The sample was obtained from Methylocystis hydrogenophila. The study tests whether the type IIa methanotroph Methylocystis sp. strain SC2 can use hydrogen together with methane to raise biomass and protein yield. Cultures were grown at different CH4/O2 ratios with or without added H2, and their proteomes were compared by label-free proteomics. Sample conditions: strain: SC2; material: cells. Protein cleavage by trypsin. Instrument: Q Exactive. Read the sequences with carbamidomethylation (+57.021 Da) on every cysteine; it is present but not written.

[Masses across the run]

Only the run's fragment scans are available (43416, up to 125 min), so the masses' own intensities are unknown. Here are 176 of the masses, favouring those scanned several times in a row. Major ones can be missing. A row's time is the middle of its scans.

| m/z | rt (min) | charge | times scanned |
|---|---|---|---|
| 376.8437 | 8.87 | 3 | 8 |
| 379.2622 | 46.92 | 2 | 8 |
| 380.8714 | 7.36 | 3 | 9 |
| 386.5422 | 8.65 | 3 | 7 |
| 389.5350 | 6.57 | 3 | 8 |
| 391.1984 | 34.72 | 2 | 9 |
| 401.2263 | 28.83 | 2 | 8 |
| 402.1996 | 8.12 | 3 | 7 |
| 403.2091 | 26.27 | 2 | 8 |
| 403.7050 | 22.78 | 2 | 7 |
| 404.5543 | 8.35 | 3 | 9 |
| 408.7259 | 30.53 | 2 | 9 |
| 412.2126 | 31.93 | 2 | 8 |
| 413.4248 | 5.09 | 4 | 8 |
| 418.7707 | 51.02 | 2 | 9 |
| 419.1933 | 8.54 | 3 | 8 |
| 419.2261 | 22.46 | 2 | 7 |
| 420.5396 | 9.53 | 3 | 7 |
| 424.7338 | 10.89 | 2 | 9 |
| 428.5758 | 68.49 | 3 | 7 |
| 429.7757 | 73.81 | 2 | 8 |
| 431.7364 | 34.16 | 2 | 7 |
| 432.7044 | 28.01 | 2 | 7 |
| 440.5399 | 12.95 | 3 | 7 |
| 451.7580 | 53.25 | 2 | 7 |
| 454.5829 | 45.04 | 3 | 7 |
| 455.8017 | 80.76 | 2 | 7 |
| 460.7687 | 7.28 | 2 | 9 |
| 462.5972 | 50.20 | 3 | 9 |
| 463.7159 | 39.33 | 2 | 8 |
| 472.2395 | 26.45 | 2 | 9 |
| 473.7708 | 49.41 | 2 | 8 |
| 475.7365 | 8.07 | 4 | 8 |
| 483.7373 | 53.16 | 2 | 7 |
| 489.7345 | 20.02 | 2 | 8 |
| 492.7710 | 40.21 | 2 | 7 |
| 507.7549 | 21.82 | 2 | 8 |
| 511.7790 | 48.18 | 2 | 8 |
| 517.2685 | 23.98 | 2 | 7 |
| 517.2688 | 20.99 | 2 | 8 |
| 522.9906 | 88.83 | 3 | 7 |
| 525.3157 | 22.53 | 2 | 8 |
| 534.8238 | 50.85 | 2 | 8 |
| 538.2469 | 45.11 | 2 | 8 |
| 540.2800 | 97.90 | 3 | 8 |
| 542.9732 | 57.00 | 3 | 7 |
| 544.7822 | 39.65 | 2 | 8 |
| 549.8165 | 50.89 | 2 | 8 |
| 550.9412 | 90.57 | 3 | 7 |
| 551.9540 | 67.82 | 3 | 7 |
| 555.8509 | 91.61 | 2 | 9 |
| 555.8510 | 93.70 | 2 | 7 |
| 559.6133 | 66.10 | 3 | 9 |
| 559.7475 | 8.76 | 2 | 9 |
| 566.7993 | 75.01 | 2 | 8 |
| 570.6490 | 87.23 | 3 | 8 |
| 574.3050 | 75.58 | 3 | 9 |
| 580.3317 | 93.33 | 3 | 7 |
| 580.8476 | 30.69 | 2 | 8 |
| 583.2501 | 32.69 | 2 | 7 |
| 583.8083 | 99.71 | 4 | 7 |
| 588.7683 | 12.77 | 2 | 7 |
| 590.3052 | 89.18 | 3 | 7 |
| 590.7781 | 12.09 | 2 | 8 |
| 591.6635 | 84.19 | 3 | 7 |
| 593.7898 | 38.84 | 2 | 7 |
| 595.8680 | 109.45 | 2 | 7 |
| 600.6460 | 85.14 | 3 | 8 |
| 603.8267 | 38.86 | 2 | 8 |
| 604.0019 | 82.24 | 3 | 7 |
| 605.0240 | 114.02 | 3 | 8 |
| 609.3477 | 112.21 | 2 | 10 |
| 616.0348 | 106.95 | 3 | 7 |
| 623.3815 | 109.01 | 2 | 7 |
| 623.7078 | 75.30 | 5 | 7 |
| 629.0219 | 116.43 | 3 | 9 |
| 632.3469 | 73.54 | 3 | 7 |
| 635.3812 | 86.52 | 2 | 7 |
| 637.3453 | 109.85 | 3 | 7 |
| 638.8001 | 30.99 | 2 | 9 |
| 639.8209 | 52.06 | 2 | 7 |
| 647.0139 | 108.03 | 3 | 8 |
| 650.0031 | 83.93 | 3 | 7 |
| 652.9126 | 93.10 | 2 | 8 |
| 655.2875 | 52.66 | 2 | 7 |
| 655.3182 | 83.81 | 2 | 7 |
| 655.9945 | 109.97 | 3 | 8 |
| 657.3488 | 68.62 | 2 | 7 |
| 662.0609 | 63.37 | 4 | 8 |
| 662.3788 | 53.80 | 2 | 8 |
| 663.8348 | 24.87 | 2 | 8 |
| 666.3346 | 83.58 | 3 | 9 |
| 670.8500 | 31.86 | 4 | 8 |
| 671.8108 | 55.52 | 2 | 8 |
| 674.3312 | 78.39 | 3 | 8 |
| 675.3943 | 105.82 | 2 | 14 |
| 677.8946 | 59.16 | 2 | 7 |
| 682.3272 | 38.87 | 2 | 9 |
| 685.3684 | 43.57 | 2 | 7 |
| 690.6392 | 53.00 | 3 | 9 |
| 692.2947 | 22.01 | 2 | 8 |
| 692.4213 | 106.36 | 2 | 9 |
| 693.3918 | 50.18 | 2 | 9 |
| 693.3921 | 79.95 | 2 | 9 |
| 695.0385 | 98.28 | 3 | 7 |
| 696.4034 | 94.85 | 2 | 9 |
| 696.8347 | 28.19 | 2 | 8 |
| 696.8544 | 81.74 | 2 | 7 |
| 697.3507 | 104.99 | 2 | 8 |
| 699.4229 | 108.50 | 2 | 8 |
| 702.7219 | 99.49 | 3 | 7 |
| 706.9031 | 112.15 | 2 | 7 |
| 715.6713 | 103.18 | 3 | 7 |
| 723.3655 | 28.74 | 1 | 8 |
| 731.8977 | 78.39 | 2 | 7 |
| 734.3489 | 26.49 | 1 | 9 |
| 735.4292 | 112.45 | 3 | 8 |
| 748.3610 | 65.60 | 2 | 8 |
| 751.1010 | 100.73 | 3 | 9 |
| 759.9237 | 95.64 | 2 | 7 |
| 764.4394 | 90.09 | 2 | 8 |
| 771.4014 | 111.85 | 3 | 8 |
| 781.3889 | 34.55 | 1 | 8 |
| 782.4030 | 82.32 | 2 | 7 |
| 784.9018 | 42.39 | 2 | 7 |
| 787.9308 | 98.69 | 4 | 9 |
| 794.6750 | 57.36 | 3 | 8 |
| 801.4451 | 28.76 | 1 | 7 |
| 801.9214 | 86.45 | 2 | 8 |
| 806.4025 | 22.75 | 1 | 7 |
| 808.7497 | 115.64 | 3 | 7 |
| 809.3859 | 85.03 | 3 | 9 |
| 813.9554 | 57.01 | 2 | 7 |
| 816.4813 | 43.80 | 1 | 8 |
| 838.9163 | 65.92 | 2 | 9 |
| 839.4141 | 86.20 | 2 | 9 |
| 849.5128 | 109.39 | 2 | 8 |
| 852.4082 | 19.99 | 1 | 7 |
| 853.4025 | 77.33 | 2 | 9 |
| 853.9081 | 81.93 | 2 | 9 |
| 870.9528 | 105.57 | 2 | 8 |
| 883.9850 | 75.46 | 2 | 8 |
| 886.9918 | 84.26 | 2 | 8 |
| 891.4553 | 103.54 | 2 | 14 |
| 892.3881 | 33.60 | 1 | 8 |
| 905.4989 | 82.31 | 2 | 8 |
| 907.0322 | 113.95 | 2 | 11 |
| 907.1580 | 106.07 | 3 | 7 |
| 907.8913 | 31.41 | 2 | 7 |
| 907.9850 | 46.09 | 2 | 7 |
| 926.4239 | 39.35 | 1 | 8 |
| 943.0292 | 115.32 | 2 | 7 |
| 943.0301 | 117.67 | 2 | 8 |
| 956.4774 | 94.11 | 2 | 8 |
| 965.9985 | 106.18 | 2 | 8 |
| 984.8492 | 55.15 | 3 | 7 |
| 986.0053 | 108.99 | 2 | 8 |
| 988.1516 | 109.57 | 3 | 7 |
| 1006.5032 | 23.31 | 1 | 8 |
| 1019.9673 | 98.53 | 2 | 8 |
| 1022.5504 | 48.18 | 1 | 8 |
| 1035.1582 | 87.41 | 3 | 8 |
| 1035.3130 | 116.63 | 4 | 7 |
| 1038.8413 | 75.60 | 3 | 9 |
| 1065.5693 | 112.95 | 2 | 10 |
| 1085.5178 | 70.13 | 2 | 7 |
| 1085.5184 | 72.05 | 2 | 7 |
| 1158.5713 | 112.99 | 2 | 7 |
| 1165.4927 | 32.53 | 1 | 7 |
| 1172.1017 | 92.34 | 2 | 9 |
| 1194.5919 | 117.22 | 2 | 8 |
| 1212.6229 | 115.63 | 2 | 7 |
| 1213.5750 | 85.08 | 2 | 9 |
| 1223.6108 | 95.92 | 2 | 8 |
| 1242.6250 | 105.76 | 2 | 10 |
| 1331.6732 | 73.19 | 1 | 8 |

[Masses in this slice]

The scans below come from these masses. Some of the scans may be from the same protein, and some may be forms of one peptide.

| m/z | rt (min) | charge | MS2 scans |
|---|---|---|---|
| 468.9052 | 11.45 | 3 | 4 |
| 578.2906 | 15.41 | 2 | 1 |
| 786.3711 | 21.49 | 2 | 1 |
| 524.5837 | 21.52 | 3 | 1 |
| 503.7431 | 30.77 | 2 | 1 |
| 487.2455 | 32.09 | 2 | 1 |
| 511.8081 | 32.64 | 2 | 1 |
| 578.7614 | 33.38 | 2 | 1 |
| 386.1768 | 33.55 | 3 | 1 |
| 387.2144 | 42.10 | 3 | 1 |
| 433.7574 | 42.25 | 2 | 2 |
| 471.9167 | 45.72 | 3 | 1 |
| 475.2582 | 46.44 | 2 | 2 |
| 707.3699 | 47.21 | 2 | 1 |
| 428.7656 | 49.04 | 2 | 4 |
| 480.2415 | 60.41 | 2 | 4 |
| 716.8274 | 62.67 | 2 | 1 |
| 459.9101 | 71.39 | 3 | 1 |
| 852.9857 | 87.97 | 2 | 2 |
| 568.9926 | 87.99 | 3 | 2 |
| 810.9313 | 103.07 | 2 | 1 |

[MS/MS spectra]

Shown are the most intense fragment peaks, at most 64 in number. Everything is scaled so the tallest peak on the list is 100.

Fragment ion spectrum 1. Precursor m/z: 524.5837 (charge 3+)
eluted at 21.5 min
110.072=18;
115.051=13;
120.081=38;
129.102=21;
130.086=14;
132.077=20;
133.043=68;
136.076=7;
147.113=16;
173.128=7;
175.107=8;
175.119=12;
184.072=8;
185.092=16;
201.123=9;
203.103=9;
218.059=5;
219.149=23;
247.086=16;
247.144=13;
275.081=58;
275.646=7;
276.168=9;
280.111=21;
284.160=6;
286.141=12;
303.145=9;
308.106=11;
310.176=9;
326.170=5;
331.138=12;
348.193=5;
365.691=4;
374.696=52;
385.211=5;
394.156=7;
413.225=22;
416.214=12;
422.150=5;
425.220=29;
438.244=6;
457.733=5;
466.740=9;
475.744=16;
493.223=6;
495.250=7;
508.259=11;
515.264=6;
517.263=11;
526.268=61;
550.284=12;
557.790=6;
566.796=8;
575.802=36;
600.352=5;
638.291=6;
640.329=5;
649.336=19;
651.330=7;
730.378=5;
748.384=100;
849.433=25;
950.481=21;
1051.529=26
Shortlist:
#1 GGCFVTTTPTHHTR - almost certain, 99%
From: Uncharacterized protein (EHO51_00880, A0A3G8M0I6, Methylocystis rosea)
Fragment assignments: 748.384 (y6), 133.043 (C(cam) immonium), 526.268 (y9++), 275.081 (b3), 374.696 (y6++), 120.081 (F immonium), 575.802 (y10++), 425.220 (y7++), 1051.529 (y9), 849.433 (y7), 219.149 (FV-CO internal), 413.225 (y3), 280.111 (CF-CO internal), 950.481 (y8), 649.336 (y11++), 110.072 (H immonium), 247.086 (a3), 185.092 (TT-H2O internal), 475.744 (y8++), 115.051 (b2), 247.144 (FV internal), 550.284 (y4), 175.119 (y1), 416.214 (y7-H2O++), 517.263 (y9-H2O++), 308.106 (CF internal), 466.740 (y8-H2O++), 276.168 (y2), 201.123 (VT internal), 203.103 (TT internal), 175.107 (TT-CO internal), 566.796 (y10-H2O++), 394.156 (a4), 173.128 (VT-CO internal), 275.646 (y4++), 651.330 (y5), 640.329 (y11-H2O++), 218.059 (GC internal), 730.378 (y6-H2O), 326.170 (y5++), 422.150 (b4), 348.193 (FVT internal), 365.691 (y6-H2O++)

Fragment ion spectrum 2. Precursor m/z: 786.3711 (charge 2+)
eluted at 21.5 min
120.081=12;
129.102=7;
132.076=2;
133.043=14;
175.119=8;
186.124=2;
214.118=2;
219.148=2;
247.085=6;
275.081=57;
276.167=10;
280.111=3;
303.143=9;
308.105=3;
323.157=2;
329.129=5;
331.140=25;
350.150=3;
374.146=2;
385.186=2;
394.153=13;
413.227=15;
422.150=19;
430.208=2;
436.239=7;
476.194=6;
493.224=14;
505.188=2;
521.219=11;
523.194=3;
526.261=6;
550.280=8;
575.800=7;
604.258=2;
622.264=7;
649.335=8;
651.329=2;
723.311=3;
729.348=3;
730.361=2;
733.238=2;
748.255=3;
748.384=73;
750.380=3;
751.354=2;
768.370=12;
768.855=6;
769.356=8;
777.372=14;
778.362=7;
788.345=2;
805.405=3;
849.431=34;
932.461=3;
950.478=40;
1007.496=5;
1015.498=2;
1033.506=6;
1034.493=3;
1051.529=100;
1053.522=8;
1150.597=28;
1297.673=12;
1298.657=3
Same neutral mass as scan 1, in a different charge state and at about the same time. Recurring here: that scan's y5, y6, y7, y8, y9, y9++, y10++ and y11++.
Shortlist:
#1 GGCFVTTTPTHHTR - almost certain, 99%
From: Uncharacterized protein (EHO51_00880, A0A3G8M0I6, Methylocystis rosea)
Fragment assignments: 1051.529 (y9), 748.384 (y6), 275.081 (b3), 950.478 (y8), 849.431 (y7), 1150.597 (y10), 422.150 (b4), 413.227 (y3), 493.224 (a5), 133.043 (C(cam) immonium), 777.372 (parent-H2O++), 394.153 (a4), 120.081 (F immonium), 1297.673 (y11), 521.219 (b5), 276.167 (y2), 550.280 (y4), 649.335 (y11++), 175.119 (y1), 622.264 (b6), 575.800 (y10++), 526.261 (y9++), 1033.506 (y9-H2O), 247.085 (a3), 308.105 (CF internal), 729.348 (y12++), 280.111 (CF-CO internal), 1034.493 (y9-NH3), 932.461 (y8-H2O), 723.311 (b7), 604.258 (b6-H2O), 651.329 (y5)

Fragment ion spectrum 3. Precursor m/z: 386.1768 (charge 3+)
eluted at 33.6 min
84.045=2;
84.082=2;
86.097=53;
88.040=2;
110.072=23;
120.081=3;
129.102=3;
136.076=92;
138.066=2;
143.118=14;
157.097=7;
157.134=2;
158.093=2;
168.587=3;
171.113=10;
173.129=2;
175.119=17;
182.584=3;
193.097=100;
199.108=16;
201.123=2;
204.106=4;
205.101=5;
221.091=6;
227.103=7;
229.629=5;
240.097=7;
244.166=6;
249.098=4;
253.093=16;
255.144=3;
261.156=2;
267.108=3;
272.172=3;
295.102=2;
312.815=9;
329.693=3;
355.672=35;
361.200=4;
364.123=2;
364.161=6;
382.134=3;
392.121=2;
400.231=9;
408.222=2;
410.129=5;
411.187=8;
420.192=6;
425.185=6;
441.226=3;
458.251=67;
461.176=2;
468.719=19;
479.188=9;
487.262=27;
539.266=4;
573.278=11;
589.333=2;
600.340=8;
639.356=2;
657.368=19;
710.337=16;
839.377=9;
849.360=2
Shortlist:
#1 GYPEHDPWR - almost certain, 99%
From: Formylmethanofuran dehydrogenase (EHO51_08990, A0A3G8M5J2, Methylocystis rosea)
Fragment assignments: 193.097 (a2), 136.076 (Y immonium), 458.251 (y3), 355.672 (y5++), 110.072 (H immonium), 468.719 (y7++), 175.119 (y1), 199.108 (PE-CO internal), 710.337 (y5), 253.093 (HD internal), 573.278 (y4), 479.188 (PEHD internal), 839.377 (y6), 312.815 (y7+++), 411.187 (y6-H2O++), 227.103 (PE internal), 221.091 (b2), 364.161 (PEH internal), 420.192 (y6++), 229.629 (y3++), 249.098 (EH-H2O internal), 361.200 (y2), 267.108 (EH internal), 441.226 (y3-NH3), 382.134 (EHD internal), 88.040 (D immonium), 364.123 (EHD-H2O internal), 158.093 (y1-NH3), 84.045 (E-H2O immonium)

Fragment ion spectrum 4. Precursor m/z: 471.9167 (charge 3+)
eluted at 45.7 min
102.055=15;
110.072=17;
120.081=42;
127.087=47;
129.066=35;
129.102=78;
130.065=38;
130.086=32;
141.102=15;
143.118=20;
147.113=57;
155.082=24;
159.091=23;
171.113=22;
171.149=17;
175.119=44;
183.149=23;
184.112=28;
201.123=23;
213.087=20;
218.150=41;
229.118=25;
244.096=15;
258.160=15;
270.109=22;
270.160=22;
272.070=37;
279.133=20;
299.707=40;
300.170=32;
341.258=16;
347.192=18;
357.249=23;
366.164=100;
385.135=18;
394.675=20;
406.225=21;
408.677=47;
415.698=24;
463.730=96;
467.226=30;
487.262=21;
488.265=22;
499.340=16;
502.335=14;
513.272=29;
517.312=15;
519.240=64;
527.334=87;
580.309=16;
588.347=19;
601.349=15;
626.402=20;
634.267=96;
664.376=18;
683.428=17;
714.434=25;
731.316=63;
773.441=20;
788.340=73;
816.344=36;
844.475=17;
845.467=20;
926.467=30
Shortlist:
#1 KVIWVGPDGDEAK - almost certain, 99%
From: Formylmethanofuran dehydrogenase (EHO51_08990, A0A3G8M5J2, Methylocystis rosea)
Fragment assignments: 366.164 (y7++), 634.267 (y6), 527.334 (b4), 129.102 (y1-H2O), 788.340 (y8), 519.240 (y5), 731.316 (y7), 147.113 (y1), 218.150 (y2), 130.086 (y1-NH3), 159.091 (W immonium), 201.123 (y2-NH3), 270.109 (GPD internal), 626.402 (b5), 394.675 (y8++), 385.135 (PDGD internal), 347.192 (y3), 683.428 (b6), 341.258 (b3), 499.340 (a4), 102.055 (E immonium)

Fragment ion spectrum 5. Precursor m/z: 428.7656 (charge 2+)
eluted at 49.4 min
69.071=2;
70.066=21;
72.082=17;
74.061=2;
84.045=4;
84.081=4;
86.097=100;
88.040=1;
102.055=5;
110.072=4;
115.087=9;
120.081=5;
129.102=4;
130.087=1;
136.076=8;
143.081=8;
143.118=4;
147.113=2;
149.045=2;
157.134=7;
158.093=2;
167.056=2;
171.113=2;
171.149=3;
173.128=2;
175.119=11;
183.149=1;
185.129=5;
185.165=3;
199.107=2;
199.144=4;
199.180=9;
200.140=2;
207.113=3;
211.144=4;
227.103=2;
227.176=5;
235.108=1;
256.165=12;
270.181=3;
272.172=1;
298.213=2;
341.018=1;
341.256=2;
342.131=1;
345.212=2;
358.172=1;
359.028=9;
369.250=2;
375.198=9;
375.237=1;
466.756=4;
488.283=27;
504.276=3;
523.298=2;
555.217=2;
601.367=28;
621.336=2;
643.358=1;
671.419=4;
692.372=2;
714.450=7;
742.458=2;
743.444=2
Shortlist:
#1 AAILLAER - almost certain, 98%
From: a variant or close relative of Formylmethanofuran dehydrogenase (EHO51_08990, A0A3G8M5J2, Methylocystis rosea)
Fragment assignments: 86.097 (L/I immonium), 601.367 (y5), 488.283 (y4), 256.165 (b3), 175.119 (y1), 115.087 (a2), 199.180 (IL-CO internal), 375.198 (y3), 143.081 (b2), 714.450 (y6), 157.134 (AI-CO internal), 102.055 (E immonium), 185.129 (AI internal), 227.176 (IL internal), 84.045 (E-H2O immonium), 369.250 (b4), 341.256 (a4), 298.213 (AIL internal), 158.093 (y1-NH3), 358.172 (y3-NH3)

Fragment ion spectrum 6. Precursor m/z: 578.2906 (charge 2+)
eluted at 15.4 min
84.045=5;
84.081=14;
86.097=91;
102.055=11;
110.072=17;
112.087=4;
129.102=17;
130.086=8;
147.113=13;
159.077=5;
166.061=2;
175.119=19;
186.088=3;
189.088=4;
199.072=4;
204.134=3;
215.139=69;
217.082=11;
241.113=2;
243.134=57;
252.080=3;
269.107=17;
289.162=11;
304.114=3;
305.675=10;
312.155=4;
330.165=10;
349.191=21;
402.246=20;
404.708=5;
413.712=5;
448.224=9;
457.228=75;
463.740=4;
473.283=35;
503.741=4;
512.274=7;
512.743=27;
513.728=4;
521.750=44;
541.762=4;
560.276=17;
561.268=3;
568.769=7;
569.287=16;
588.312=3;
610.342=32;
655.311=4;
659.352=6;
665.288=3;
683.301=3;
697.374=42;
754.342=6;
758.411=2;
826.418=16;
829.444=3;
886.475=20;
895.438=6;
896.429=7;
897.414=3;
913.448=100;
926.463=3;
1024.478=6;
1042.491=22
Shortlist:
#1 IESESHALNR - almost certain, 99%
From: Glucan ABC transporter ATP-binding protein/ permease (F7D13_11255, A0ABX6EIE7, Methylocystis rosea)
Fragment assignments: 913.448 (y8), 86.097 (L/I immonium), 457.228 (y8++), 215.139 (a2), 243.134 (b2), 521.750 (y9++), 697.374 (y6), 473.283 (y4), 610.342 (y5), 512.743 (y9-H2O++), 1042.491 (y9), 349.191 (y6++), 402.246 (y3), 175.119 (y1), 110.072 (H immonium), 826.418 (y7), 569.287 (parent-H2O++), 102.055 (E immonium), 289.162 (y2), 217.082 (ES internal), 305.675 (y5++), 330.165 (b3), 448.224 (y8-H2O++), 896.429 (y8-NH3), 895.438 (y8-H2O), 1024.478 (y9-H2O), 754.342 (b7), 84.045 (E-H2O immonium), 413.712 (y7++), 404.708 (y7-H2O++), 112.087 (R-NH3 immonium), 312.155 (b3-H2O), 189.088 (ES-CO internal), 199.072 (ES-H2O internal), 665.288 (b6-H2O), 683.301 (b6), 304.114 (SES internal)
Probably mixed in: MHGAVAAASPSR, 2+, precursor 577.79. Ions: 269.107 (b2), 588.312 (y6), 659.352 (y7), 758.411 (y8), 886.475 (y10)

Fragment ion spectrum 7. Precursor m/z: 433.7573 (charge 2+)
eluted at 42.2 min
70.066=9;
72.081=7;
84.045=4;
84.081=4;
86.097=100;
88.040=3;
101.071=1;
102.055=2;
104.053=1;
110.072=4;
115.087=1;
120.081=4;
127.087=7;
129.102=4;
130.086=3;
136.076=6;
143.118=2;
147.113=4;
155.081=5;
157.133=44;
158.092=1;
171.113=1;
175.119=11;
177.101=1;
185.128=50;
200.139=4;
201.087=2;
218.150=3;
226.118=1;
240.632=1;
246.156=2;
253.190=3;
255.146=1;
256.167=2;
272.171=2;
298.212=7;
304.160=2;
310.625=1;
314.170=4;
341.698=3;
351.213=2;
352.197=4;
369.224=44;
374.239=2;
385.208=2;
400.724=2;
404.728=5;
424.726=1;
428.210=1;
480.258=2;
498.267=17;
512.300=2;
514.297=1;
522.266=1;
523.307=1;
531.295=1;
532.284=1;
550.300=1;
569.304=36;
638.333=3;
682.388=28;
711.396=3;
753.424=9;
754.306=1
Shortlist:
#1 LALAEPPR - almost certain, 99%
From: Formylmethanofuran dehydrogenase (EHO51_08990, A0A3G8M5J2, Methylocystis rosea)
Fragment assignments: 86.097 (L/I immonium), 185.128 (b2), 369.224 (y3), 157.133 (a2), 569.304 (y5), 682.388 (y6), 498.267 (y4), 175.119 (y1), 753.424 (y7), 70.066 (P immonium), 298.212 (b3), 352.197 (y3-NH3), 84.045 (E-H2O immonium), 314.170 (LAE internal), 341.698 (y6++), 201.087 (AE internal), 256.167 (ALA internal), 102.055 (E immonium), 385.208 (ALAE internal), 351.213 (y3-H2O), 480.258 (y4-H2O), 272.171 (y2), 255.146 (y2-NH3), 158.092 (y1-NH3), 240.632 (y4-H2O++)

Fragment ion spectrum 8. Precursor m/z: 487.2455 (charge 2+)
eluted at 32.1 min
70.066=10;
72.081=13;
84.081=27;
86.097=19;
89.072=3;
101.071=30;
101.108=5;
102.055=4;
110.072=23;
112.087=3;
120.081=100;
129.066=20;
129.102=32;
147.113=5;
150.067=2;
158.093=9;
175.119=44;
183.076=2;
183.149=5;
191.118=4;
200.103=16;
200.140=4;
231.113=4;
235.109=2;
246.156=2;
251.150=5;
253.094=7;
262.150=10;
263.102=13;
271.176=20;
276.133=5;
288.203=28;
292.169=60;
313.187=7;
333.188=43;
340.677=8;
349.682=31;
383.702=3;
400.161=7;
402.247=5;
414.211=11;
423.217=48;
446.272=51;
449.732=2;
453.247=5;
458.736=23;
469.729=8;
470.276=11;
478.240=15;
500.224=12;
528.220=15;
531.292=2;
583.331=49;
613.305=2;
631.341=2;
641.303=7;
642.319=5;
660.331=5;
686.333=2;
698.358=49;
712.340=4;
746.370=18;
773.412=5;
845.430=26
Shortlist:
#1 GAFDHLASR - almost certain, 99%
From: Formylmethanofuran dehydrogenase (EHO51_08990, A0A3G8M5J2, Methylocystis rosea)
Fragment assignments: 120.081 (F immonium), 292.169 (y5++), 446.272 (y4), 698.358 (y6), 583.331 (y5), 423.217 (y7++), 175.119 (y1), 333.188 (y3), 349.682 (y6++), 101.071 (a2), 845.430 (y7), 458.736 (y8++), 110.072 (H immonium), 129.066 (b2), 86.097 (L/I immonium), 478.240 (parent-H2O++), 528.220 (b5), 263.102 (FD internal), 500.224 (a5), 414.211 (y7-H2O++), 262.150 (y2), 158.093 (y1-NH3), 340.677 (y6-H2O++), 400.161 (FDH internal), 641.303 (b6), 253.094 (DH internal), 276.133 (b3), 251.150 (HL internal), 712.340 (b7), 112.087 (R-NH3 immonium), 449.732 (y8-H2O++), 235.109 (FD-CO internal), 613.305 (a6)

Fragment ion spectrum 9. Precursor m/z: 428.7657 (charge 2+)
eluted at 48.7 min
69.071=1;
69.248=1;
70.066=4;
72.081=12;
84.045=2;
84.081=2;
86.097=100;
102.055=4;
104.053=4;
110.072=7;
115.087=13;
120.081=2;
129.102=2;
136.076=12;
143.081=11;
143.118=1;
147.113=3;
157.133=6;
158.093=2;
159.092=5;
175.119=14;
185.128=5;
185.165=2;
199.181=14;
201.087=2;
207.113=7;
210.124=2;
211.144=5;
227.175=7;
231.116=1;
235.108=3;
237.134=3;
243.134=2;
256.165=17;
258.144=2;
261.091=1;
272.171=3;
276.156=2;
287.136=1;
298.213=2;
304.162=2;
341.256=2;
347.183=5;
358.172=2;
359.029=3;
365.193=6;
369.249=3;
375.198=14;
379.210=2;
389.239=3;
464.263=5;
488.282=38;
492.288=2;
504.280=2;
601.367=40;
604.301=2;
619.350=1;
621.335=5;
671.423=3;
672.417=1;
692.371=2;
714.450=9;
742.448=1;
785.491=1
The same precursor as scan 5. The peaks in common include scan 5's b2, b3, b4, y1, y3, y4, y5 and y6.
Shortlist:
#1 AAILLAER - almost certain, 99%
From: a variant or close relative of Formylmethanofuran dehydrogenase (EHO51_08990, A0A3G8M5J2, Methylocystis rosea)
Fragment assignments: 86.097 (L/I immonium), 601.367 (y5), 488.282 (y4), 256.165 (b3), 375.198 (y3), 175.119 (y1), 199.181 (IL-CO internal), 115.087 (a2), 143.081 (b2), 714.450 (y6), 227.175 (IL internal), 157.133 (AI-CO internal), 185.128 (AI internal), 102.055 (E immonium), 369.249 (b4), 201.087 (AE internal), 304.162 (y2), 358.172 (y3-NH3), 298.213 (AIL internal), 84.045 (E-H2O immonium), 341.256 (a4), 158.093 (y1-NH3), 287.136 (y2-NH3), 785.491 (y7)

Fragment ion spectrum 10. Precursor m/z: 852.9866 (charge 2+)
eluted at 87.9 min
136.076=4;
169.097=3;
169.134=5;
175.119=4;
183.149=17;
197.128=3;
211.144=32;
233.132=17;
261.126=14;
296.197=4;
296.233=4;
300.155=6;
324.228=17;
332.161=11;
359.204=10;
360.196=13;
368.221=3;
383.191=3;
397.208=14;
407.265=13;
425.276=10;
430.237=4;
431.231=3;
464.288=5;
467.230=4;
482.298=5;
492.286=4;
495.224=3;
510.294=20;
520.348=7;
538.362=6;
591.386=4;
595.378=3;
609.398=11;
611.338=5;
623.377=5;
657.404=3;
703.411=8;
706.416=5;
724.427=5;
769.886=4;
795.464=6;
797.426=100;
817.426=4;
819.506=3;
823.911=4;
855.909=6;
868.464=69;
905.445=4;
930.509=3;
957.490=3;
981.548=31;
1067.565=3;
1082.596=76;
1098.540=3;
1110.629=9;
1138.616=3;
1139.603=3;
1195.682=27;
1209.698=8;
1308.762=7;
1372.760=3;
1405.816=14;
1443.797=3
Shortlist:
#1 ADIPLITLAPAQAAPSR - almost certain, 99%
From: Formylmethanofuran dehydrogenase (EHO51_08990, A0A3G8M5J2, Methylocystis rosea)
Fragment assignments: 797.426 (y8), 1082.596 (y11), 868.464 (y9), 211.144 (IP internal), 981.548 (y10), 1195.682 (y12), 510.294 (b5), 183.149 (IP-CO internal), 324.228 (IPL internal), 1405.816 (y14), 397.208 (b4), 609.398 (PLITLA internal), 425.276 (PLIT internal), 359.204 (y3), 703.411 (y14++), 1308.762 (y13), 300.155 (b3), 538.362 (PLITL internal), 724.427 (b7), 482.298 (a5), 706.416 (b7-H2O), 623.377 (b6), 175.119 (y1), 430.237 (y4), 492.286 (b5-H2O), 169.097 (AP internal), 595.378 (a6)
Probably mixed in: M(+15.99)LVGESLVGDGNEVAHIDLIM(+15.99)GPR, 3+, precursor 852.09. Ions: 261.126 (b2), 360.196 (b3), 817.426 (y7), 930.509 (y8), 1067.565 (y9)

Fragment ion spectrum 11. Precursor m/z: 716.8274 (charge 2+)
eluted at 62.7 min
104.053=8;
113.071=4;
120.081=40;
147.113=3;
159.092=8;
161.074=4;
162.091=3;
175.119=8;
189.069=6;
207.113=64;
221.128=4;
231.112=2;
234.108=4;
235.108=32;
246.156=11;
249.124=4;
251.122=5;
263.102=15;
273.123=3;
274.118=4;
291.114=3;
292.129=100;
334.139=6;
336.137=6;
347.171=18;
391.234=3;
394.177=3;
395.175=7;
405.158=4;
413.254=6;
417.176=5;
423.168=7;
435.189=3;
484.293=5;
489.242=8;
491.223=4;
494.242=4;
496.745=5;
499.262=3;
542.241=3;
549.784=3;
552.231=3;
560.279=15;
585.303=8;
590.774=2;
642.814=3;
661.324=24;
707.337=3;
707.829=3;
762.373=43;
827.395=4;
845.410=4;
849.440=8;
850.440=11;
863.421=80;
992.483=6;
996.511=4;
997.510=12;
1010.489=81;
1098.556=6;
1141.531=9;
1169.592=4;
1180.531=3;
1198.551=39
Shortlist:
#1 SFGMFTTTANEAR - almost certain, 99%
From: Formylmethanofuran dehydrogenase (EHO51_08990, A0A3G8M5J2, Methylocystis rosea)
Fragment assignments: 292.129 (b3), 1010.489 (y9), 863.421 (y8), 207.113 (a2), 762.373 (y7), 120.081 (F immonium), 1198.551 (y11), 235.108 (b2), 661.324 (y6), 560.279 (y5), 246.156 (y2), 1141.531 (y10), 175.119 (y1), 489.242 (y4), 104.053 (M immonium), 423.168 (b4), 395.175 (a4), 992.483 (y9-H2O), 336.137 (FGM internal), 189.069 (GM internal), 496.745 (y9-H2O++), 405.158 (b4-H2O), 161.074 (GM-CO internal), 249.124 (FT internal), 274.118 (b3-H2O), 221.128 (FT-CO internal), 845.410 (y8-H2O), 707.829 (parent-H2O++), 552.231 (b5-H2O), 1180.531 (y11-H2O), 590.774 (y11-H2O++), 231.112 (FT-H2O internal)

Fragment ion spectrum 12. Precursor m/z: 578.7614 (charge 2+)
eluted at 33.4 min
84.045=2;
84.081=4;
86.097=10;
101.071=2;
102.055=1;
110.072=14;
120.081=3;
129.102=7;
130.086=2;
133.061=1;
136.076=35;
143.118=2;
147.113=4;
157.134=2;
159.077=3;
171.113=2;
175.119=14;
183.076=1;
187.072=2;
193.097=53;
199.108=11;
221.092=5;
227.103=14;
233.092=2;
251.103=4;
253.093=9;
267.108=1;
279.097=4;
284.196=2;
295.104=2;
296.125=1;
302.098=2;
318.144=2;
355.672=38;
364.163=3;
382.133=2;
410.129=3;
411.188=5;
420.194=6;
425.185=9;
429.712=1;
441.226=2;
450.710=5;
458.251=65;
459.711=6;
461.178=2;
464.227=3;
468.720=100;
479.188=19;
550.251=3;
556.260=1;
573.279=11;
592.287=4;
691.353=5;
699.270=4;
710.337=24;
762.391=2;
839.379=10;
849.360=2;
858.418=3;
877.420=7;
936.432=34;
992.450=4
Same neutral mass as scan 3, in a different charge state and at about the same time. Recurring here: that scan's y1, y3, y4, y5, y5++, y6, y6++ and y7++.
Shortlist:
#1 GYPEHDPWR - almost certain, 99%
From: Formylmethanofuran dehydrogenase (EHO51_08990, A0A3G8M5J2, Methylocystis rosea)
Fragment assignments: 468.720 (y7++), 458.251 (y3), 193.097 (a2), 355.672 (y5++), 136.076 (Y immonium), 936.432 (y7), 710.337 (y5), 479.188 (PEHD internal), 227.103 (PE internal), 110.072 (H immonium), 175.119 (y1), 199.108 (PE-CO internal), 573.279 (y4), 839.379 (y6), 253.093 (HD internal), 420.194 (y6++), 459.711 (y7-H2O++), 221.092 (b2), 411.188 (y6-H2O++), 699.270 (b6), 364.163 (PEH internal), 550.251 (y8++), 84.045 (E-H2O immonium), 441.226 (y3-NH3), 382.133 (EHD internal), 318.144 (b3), 102.055 (E immonium), 267.108 (EH internal)
Probably mixed in: YDDAVQSAMR, 2+, precursor 578.26. Ions: 279.097 (b2), 464.227 (y4), 592.287 (y5), 691.353 (y6), 762.391 (y7), 877.420 (y8), 992.450 (y9)

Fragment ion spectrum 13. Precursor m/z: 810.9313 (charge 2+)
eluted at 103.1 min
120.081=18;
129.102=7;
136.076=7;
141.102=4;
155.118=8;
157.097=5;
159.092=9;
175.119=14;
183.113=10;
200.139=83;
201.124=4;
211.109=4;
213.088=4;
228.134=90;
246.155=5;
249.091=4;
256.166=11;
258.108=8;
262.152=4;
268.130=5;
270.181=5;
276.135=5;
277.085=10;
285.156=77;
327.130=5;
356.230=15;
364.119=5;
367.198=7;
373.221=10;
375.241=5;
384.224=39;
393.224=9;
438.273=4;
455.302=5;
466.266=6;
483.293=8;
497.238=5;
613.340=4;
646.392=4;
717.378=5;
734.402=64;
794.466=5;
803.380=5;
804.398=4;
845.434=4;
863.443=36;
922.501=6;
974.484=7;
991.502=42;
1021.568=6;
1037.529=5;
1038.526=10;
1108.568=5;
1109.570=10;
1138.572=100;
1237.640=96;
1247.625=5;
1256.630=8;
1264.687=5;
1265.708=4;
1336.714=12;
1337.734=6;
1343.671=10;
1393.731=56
Shortlist:
#1 NIGVVFQEPMLFAR - almost certain, 99%
From: Glucan ABC transporter ATP-binding protein/ permease (F7D13_11255, A0ABX6EIE7, Methylocystis rosea)
Fragment assignments: 1138.572 (y9), 1237.640 (y10), 228.134 (b2), 200.139 (a2), 285.156 (b3), 734.402 (y6), 1393.731 (y12), 991.502 (y8), 384.224 (b4), 863.443 (y7), 120.081 (F immonium), 356.230 (a4), 175.119 (y1), 1336.714 (y11), 256.166 (GVV internal), 393.224 (y3), 258.108 (QE internal), 483.293 (b5), 367.198 (b4-NH3), 974.484 (y8-NH3), 129.102 (GV-CO internal), 466.266 (b5-NH3), 276.135 (FQ internal), 246.155 (y2), 717.378 (y6-NH3), 270.181 (IGV internal), 157.097 (GV internal), 268.130 (b3-NH3), 211.109 (b2-NH3), 845.434 (y7-H2O), 613.340 (b6-NH3)

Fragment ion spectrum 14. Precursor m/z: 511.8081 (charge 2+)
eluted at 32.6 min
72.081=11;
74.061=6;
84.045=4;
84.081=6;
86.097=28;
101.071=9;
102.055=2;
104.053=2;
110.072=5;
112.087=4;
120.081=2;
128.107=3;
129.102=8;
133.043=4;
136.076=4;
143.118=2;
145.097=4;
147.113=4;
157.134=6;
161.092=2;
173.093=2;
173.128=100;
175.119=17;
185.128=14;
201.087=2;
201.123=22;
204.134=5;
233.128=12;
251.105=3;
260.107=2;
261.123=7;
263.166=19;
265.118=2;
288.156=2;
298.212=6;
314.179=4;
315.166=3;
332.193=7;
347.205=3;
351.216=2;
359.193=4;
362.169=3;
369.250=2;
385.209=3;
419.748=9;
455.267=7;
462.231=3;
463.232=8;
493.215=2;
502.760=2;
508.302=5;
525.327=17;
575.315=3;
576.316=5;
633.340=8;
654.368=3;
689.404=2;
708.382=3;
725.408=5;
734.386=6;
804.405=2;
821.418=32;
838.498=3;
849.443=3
Compared with scan 7, the neutral mass is about 156.10 Da heavier. The peaks in common include scan 7's b2, b3 and y1. Moved by the same mass, divided by the ion's charge: that scan's y3 to 525.327 (y4 here), y4 to 654.368 (y5 here), y5 to 725.408 (y6 here), y6++ to 419.748 (y7++ here).
Shortlist:
#1 LALAEPPRR - almost certain, 99%
From: Formylmethanofuran dehydrogenase (EHO51_08990, A0A3G8M5J2, Methylocystis rosea)
Fragment assignments: 86.097 (L/I immonium), 263.166 (y4++), 525.327 (y4), 175.119 (y1), 185.128 (b2), 419.748 (y7++), 455.267 (y8++), 298.212 (b3), 157.134 (a2), 725.408 (y6), 508.302 (y4-NH3), 84.045 (E-H2O immonium), 112.087 (R-NH3 immonium), 654.368 (y5), 385.209 (ALAE internal), 708.382 (y6-NH3), 351.216 (PPR internal), 369.250 (b4), 102.055 (E immonium)

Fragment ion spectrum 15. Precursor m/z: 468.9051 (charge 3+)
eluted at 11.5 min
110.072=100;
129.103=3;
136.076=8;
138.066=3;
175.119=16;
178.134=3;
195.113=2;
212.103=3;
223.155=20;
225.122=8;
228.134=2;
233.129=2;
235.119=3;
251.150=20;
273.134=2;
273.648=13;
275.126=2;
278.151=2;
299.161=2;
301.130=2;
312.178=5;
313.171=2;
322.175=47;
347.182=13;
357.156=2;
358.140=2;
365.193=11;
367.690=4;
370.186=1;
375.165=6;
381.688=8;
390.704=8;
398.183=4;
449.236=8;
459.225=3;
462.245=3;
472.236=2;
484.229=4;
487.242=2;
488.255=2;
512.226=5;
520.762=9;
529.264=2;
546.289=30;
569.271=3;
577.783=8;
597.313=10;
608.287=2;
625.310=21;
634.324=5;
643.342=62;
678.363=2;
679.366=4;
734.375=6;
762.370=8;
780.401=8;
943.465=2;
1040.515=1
Shortlist:
#1 HLNPYHPPHHR - almost certain, 99%
From: Uncharacterized protein (EHO51_00880, A0A3G8M0I6, Methylocystis rosea)
Fragment assignments: 110.072 (H immonium), 643.342 (y5), 322.175 (y5++), 546.289 (y4), 625.310 (b5), 251.150 (b2), 223.155 (a2), 175.119 (y1), 273.648 (y4++), 347.182 (b3-H2O), 365.193 (b3), 597.313 (a5), 520.762 (y8++), 449.236 (y3), 780.401 (y6), 390.704 (y6++), 136.076 (Y immonium), 762.370 (b6), 577.783 (y9++), 225.122 (y3++), 381.688 (b6++), 734.375 (a6), 375.165 (NPY internal), 634.324 (y10++), 512.226 (NPYH internal), 312.178 (y2), 398.183 (PYH internal), 212.103 (NP internal), 462.245 (b4), 235.119 (HP internal), 569.271 (y9-NH3++), 301.130 (YH internal), 608.287 (b5-NH3), 943.465 (y7), 275.126 (HH internal), 228.134 (LN internal), 472.236 (y7++), 273.134 (YH-CO internal), 195.113 (PP internal), 529.264 (y4-NH3), 1040.515 (y8)

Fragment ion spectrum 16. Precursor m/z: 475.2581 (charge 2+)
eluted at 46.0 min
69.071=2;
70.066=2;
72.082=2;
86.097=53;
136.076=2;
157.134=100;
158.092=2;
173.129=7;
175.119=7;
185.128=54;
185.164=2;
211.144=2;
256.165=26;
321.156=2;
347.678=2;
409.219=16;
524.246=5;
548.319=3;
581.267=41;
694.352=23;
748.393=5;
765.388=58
Shortlist:
#1 AIALGDAYR - almost certain, 99%
From: Formylmethanofuran dehydrogenase (EHO51_08990, A0A3G8M5J2, Methylocystis rosea)
Fragment assignments: 157.134 (a2), 765.388 (y7), 185.128 (b2), 86.097 (L/I immonium), 581.267 (y5), 256.165 (b3), 694.352 (y6), 409.219 (y3), 175.119 (y1), 524.246 (y4), 136.076 (Y immonium), 347.678 (y6++), 158.092 (y1-NH3), 321.156 (y2-NH3)

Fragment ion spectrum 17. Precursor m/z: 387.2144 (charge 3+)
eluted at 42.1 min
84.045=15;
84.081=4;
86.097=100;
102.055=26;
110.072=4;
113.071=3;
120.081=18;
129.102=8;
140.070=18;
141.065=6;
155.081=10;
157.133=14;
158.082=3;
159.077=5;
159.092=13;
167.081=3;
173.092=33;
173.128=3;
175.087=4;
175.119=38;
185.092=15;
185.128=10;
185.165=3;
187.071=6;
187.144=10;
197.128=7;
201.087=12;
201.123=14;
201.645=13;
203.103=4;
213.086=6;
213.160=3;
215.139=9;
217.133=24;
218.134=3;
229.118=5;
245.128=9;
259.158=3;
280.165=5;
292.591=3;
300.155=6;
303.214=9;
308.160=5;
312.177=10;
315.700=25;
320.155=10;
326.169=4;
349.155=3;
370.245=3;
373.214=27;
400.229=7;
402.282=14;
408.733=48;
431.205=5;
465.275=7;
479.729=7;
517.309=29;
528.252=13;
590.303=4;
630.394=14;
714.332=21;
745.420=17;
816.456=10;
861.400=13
Shortlist:
#1 ETLADIDVKR - almost certain, 99%
From: Formylmethanofuran dehydrogenase (EHO51_08990, A0A3G8M5J2, Methylocystis rosea)
Fragment assignments: 86.097 (L/I immonium), 408.733 (y7++), 175.119 (y1), 517.309 (y4), 373.214 (y6++), 102.055 (a1), 315.700 (y5++), 745.420 (y6), 84.045 (E-H2O immonium), 201.123 (DI-CO internal), 630.394 (y5), 157.133 (LA-CO internal), 402.282 (y3), 201.645 (y3++), 816.456 (y7), 185.128 (LA internal), 187.144 (TL-CO internal), 215.139 (TL internal), 303.214 (y2), 465.275 (y8++), 197.128 (TL-H2O internal), 187.071 (AD internal), 300.155 (LAD internal), 213.086 (b2-H2O), 229.118 (DI internal), 159.077 (AD-CO internal), 203.103 (a2), 84.081 (K-NH3 immonium), 326.169 (b3-H2O), 259.158 (y4++)

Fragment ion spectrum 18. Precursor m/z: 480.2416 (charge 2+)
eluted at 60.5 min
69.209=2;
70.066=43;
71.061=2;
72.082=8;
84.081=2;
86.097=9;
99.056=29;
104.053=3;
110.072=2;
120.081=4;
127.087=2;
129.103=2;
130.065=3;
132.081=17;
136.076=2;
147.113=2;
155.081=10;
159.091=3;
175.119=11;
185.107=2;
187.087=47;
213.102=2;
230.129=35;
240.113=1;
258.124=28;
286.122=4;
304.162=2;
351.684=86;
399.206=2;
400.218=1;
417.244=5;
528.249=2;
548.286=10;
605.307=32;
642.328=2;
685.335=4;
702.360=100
Shortlist:
#1 AWPGMLER - almost certain, 99%
From: Formylmethanofuran dehydrogenase (EHO51_08990, A0A3G8M5J2, Methylocystis rosea)
Fragment assignments: 702.360 (y6), 351.684 (y6++), 70.066 (P immonium), 230.129 (a2), 605.307 (y5), 258.124 (b2), 175.119 (y1), 155.081 (PG internal), 548.286 (y4), 86.097 (L/I immonium), 417.244 (y3), 286.122 (PGM internal), 685.335 (y6-NH3), 159.091 (W immonium), 104.053 (M immonium), 127.087 (PG-CO internal), 399.206 (PGML internal), 304.162 (y2), 528.249 (PGMLE internal), 240.113 (b2-H2O), 400.218 (y3-NH3)

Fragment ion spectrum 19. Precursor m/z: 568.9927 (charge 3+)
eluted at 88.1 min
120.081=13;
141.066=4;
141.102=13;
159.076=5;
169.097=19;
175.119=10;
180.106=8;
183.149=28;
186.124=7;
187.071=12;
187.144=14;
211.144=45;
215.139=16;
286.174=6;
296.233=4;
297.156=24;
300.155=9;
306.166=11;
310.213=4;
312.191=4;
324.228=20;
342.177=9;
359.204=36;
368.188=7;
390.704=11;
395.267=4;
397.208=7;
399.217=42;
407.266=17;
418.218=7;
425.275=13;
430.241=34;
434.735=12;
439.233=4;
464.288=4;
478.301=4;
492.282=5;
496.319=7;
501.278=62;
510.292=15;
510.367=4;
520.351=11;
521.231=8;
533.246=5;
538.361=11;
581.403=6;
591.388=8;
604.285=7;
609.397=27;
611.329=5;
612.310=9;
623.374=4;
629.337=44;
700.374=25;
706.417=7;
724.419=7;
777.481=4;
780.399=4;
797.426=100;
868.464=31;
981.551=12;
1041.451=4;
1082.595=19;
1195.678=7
Same neutral mass as scan 10, at another charge and at about the same time. The peaks in common include scan 10's y1, y3, y4, y8, y9, y10, y11 and y12.
Shortlist:
#1 ADIPLITLAPAQAAPSR - almost certain, 99%
From: Formylmethanofuran dehydrogenase (EHO51_08990, A0A3G8M5J2, Methylocystis rosea)
Fragment assignments: 797.426 (y8), 501.278 (y5), 211.144 (IP internal), 629.337 (y6), 399.217 (y8++), 359.204 (y3), 430.241 (y4), 868.464 (y9), 183.149 (IP-CO internal), 609.397 (PLITLA internal), 700.374 (y7), 297.156 (PAQ internal), 324.228 (IPL internal), 169.097 (AP internal), 1082.595 (y11), 215.139 (IT internal), 510.292 (b5), 187.144 (IT-CO internal), 425.275 (PLIT internal), 141.102 (AP-CO internal), 187.071 (b2), 434.735 (y9++), 981.551 (y10), 306.166 (y6-H2O++), 390.704 (y8-NH3++), 538.361 (PLITL internal), 175.119 (y1), 612.310 (y6-NH3), 300.155 (b3), 342.177 (y3-NH3), 180.106 (y3++), 724.419 (b7), 397.208 (b4), 1195.678 (y12), 706.417 (b7-H2O), 286.174 (TLA internal), 611.329 (y6-H2O), 159.076 (a2), 492.282 (b5-H2O), 623.374 (b6), 780.399 (y8-NH3), 439.233 (PAQAA internal)

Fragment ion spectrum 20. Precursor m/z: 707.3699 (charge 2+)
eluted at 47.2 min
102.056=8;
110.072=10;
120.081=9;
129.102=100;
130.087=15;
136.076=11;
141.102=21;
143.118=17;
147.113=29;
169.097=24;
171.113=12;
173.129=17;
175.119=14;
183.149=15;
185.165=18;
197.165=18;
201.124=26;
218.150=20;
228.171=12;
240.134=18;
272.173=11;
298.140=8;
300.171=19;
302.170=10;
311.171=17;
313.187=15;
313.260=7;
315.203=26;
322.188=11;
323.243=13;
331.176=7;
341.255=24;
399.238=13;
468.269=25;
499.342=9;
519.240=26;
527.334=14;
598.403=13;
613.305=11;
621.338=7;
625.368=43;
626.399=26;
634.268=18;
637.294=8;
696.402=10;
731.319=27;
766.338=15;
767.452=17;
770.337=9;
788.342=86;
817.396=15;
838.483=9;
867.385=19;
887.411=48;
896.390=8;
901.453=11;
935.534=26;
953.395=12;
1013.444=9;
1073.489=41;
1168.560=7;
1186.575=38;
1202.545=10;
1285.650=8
Same neutral mass as scan 4, in a different charge state. The peaks in common include that scan's b4, b5, y1, y2, y5, y6, y7 and y8.
Shortlist:
#1 KVIWVGPDGDEAK - almost certain, 99%
From: Formylmethanofuran dehydrogenase (EHO51_08990, A0A3G8M5J2, Methylocystis rosea)
Fragment assignments: 129.102 (y1-H2O), 788.342 (y8), 887.411 (y9), 1073.489 (y10), 1186.575 (y11), 147.113 (y1), 731.319 (y7), 201.124 (y2-NH3), 626.399 (b5), 519.240 (y5), 341.255 (b3), 218.150 (y2), 300.171 (IW internal), 634.268 (y6), 130.087 (y1-NH3), 527.334 (b4), 323.243 (b3-H2O), 598.403 (a5), 399.238 (VIW internal), 228.171 (b2), 770.337 (y8-H2O), 499.342 (a4), 1285.650 (y12), 102.056 (E immonium), 1168.560 (y11-H2O), 313.260 (a3)

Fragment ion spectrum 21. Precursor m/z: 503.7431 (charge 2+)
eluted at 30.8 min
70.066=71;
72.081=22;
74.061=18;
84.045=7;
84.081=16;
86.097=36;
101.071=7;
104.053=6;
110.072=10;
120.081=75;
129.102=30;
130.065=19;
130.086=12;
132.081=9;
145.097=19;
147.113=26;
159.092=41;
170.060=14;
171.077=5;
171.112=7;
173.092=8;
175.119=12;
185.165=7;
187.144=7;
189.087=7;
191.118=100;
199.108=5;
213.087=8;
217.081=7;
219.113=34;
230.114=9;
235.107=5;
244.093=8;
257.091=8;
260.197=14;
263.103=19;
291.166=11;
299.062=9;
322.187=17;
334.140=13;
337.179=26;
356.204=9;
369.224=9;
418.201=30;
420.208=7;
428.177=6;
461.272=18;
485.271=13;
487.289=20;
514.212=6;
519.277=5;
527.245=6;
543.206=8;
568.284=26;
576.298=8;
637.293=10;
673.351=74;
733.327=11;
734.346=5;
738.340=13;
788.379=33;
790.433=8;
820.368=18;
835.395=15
Shortlist:
#1 AFDPDSGAVK - almost certain, 98%
From: Glucan ABC transporter ATP-binding protein/ permease (F7D13_11255, A0ABX6EIE7, Methylocystis rosea)
Fragment assignments: 191.118 (a2), 120.081 (F immonium), 673.351 (y7), 70.066 (P immonium), 219.113 (b2), 788.379 (y8), 129.102 (y1-H2O), 337.179 (y7++), 147.113 (y1), 72.081 (V immonium), 263.103 (FD internal), 461.272 (y5), 84.081 (K-NH3 immonium), 334.140 (b3), 130.086 (y1-NH3), 576.298 (y6), 213.087 (DP internal), 171.112 (AV internal), 527.245 (PDSGAV internal), 428.177 (PDSGA internal), 235.107 (FD-CO internal)

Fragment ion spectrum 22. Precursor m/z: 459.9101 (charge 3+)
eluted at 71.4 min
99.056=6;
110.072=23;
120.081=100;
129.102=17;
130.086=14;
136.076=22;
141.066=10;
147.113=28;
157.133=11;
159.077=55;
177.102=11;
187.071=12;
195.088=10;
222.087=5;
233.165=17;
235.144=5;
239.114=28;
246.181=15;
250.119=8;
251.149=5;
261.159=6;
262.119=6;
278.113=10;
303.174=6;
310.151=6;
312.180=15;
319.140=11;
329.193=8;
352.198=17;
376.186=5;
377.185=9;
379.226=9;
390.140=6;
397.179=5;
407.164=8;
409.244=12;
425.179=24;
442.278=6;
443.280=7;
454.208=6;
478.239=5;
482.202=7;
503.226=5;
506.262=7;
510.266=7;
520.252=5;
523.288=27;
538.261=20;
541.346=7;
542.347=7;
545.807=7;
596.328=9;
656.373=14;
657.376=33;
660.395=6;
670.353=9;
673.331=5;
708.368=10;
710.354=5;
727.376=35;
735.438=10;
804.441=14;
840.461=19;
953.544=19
Shortlist: not identified
A peptide near this m/z would explain some peaks: LFDVLGPR, 2+, precursor 458.77. Ions: 261.159 (b2), 329.193 (y3), 376.186 (b3), 442.278 (y4), 541.346 (y5), 656.373 (y6)

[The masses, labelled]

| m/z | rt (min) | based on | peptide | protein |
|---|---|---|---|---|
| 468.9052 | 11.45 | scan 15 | HLNPYHPPHHR | Uncharacterized protein (A0A3G8M0I6) |
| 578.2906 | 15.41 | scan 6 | IESESHALNR | Glucan ABC transporter ATP-binding protein/ permease (A0ABX6EIE7) |
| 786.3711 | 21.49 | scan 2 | GGCFVTTTPTHHTR | Uncharacterized protein (A0A3G8M0I6) |
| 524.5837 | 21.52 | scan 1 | GGCFVTTTPTHHTR | Uncharacterized protein (A0A3G8M0I6) |
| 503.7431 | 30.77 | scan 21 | AFDPDSGAVK | Glucan ABC transporter ATP-binding protein/ permease (A0ABX6EIE7) |
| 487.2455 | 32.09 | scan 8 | GAFDHLASR | Formylmethanofuran dehydrogenase (A0A3G8M5J2) |
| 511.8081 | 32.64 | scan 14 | LALAEPPRR | Formylmethanofuran dehydrogenase (A0A3G8M5J2) |
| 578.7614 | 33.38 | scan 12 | GYPEHDPWR | Formylmethanofuran dehydrogenase (A0A3G8M5J2) |
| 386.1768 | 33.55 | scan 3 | GYPEHDPWR | Formylmethanofuran dehydrogenase (A0A3G8M5J2) |
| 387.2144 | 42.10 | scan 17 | ETLADIDVKR | Formylmethanofuran dehydrogenase (A0A3G8M5J2) |
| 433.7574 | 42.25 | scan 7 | LALAEPPR | Formylmethanofuran dehydrogenase (A0A3G8M5J2) |
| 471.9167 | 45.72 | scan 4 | KVIWVGPDGDEAK | Formylmethanofuran dehydrogenase (A0A3G8M5J2) |
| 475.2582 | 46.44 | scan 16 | AIALGDAYR | Formylmethanofuran dehydrogenase (A0A3G8M5J2) |
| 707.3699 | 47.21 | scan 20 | KVIWVGPDGDEAK | Formylmethanofuran dehydrogenase (A0A3G8M5J2) |
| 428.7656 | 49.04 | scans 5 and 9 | AAILLAER | a variant or close relative of Formylmethanofuran dehydrogenase (A0A3G8M5J2) |
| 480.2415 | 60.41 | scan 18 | AWPGMLER | Formylmethanofuran dehydrogenase (A0A3G8M5J2) |
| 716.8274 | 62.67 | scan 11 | SFGMFTTTANEAR | Formylmethanofuran dehydrogenase (A0A3G8M5J2) |
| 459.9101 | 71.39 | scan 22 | no label | - |
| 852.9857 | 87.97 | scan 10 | ADIPLITLAPAQAAPSR | Formylmethanofuran dehydrogenase (A0A3G8M5J2) |
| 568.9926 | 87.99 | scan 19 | ADIPLITLAPAQAAPSR | Formylmethanofuran dehydrogenase (A0A3G8M5J2) |
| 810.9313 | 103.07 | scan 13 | NIGVVFQEPMLFAR | Glucan ABC transporter ATP-binding protein/ permease (A0ABX6EIE7) |

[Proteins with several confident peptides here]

- Scans 1, 2 and 15: 2 peptides of Uncharacterized protein (EHO51_00880, A0A3G8M0I6, Methylocystis rosea). These scans cover residues 57-70 and 86-96 of its 101 residues.
- Scans 3, 4, 5, 7, 8, 9, 10, 11, 12, 14, 16, 17, 18, 19 and 20: 11 peptides of Formylmethanofuran dehydrogenase (EHO51_08990, A0A3G8M5J2, Methylocystis rosea) or of its close relatives.
- Scans 6, 13 and 21: 3 peptides of Glucan ABC transporter ATP-binding protein/ permease (F7D13_11255, A0ABX6EIE7, Methylocystis rosea). These scans cover residues 223-232, 393-402 and 419-432 of its 604 residues.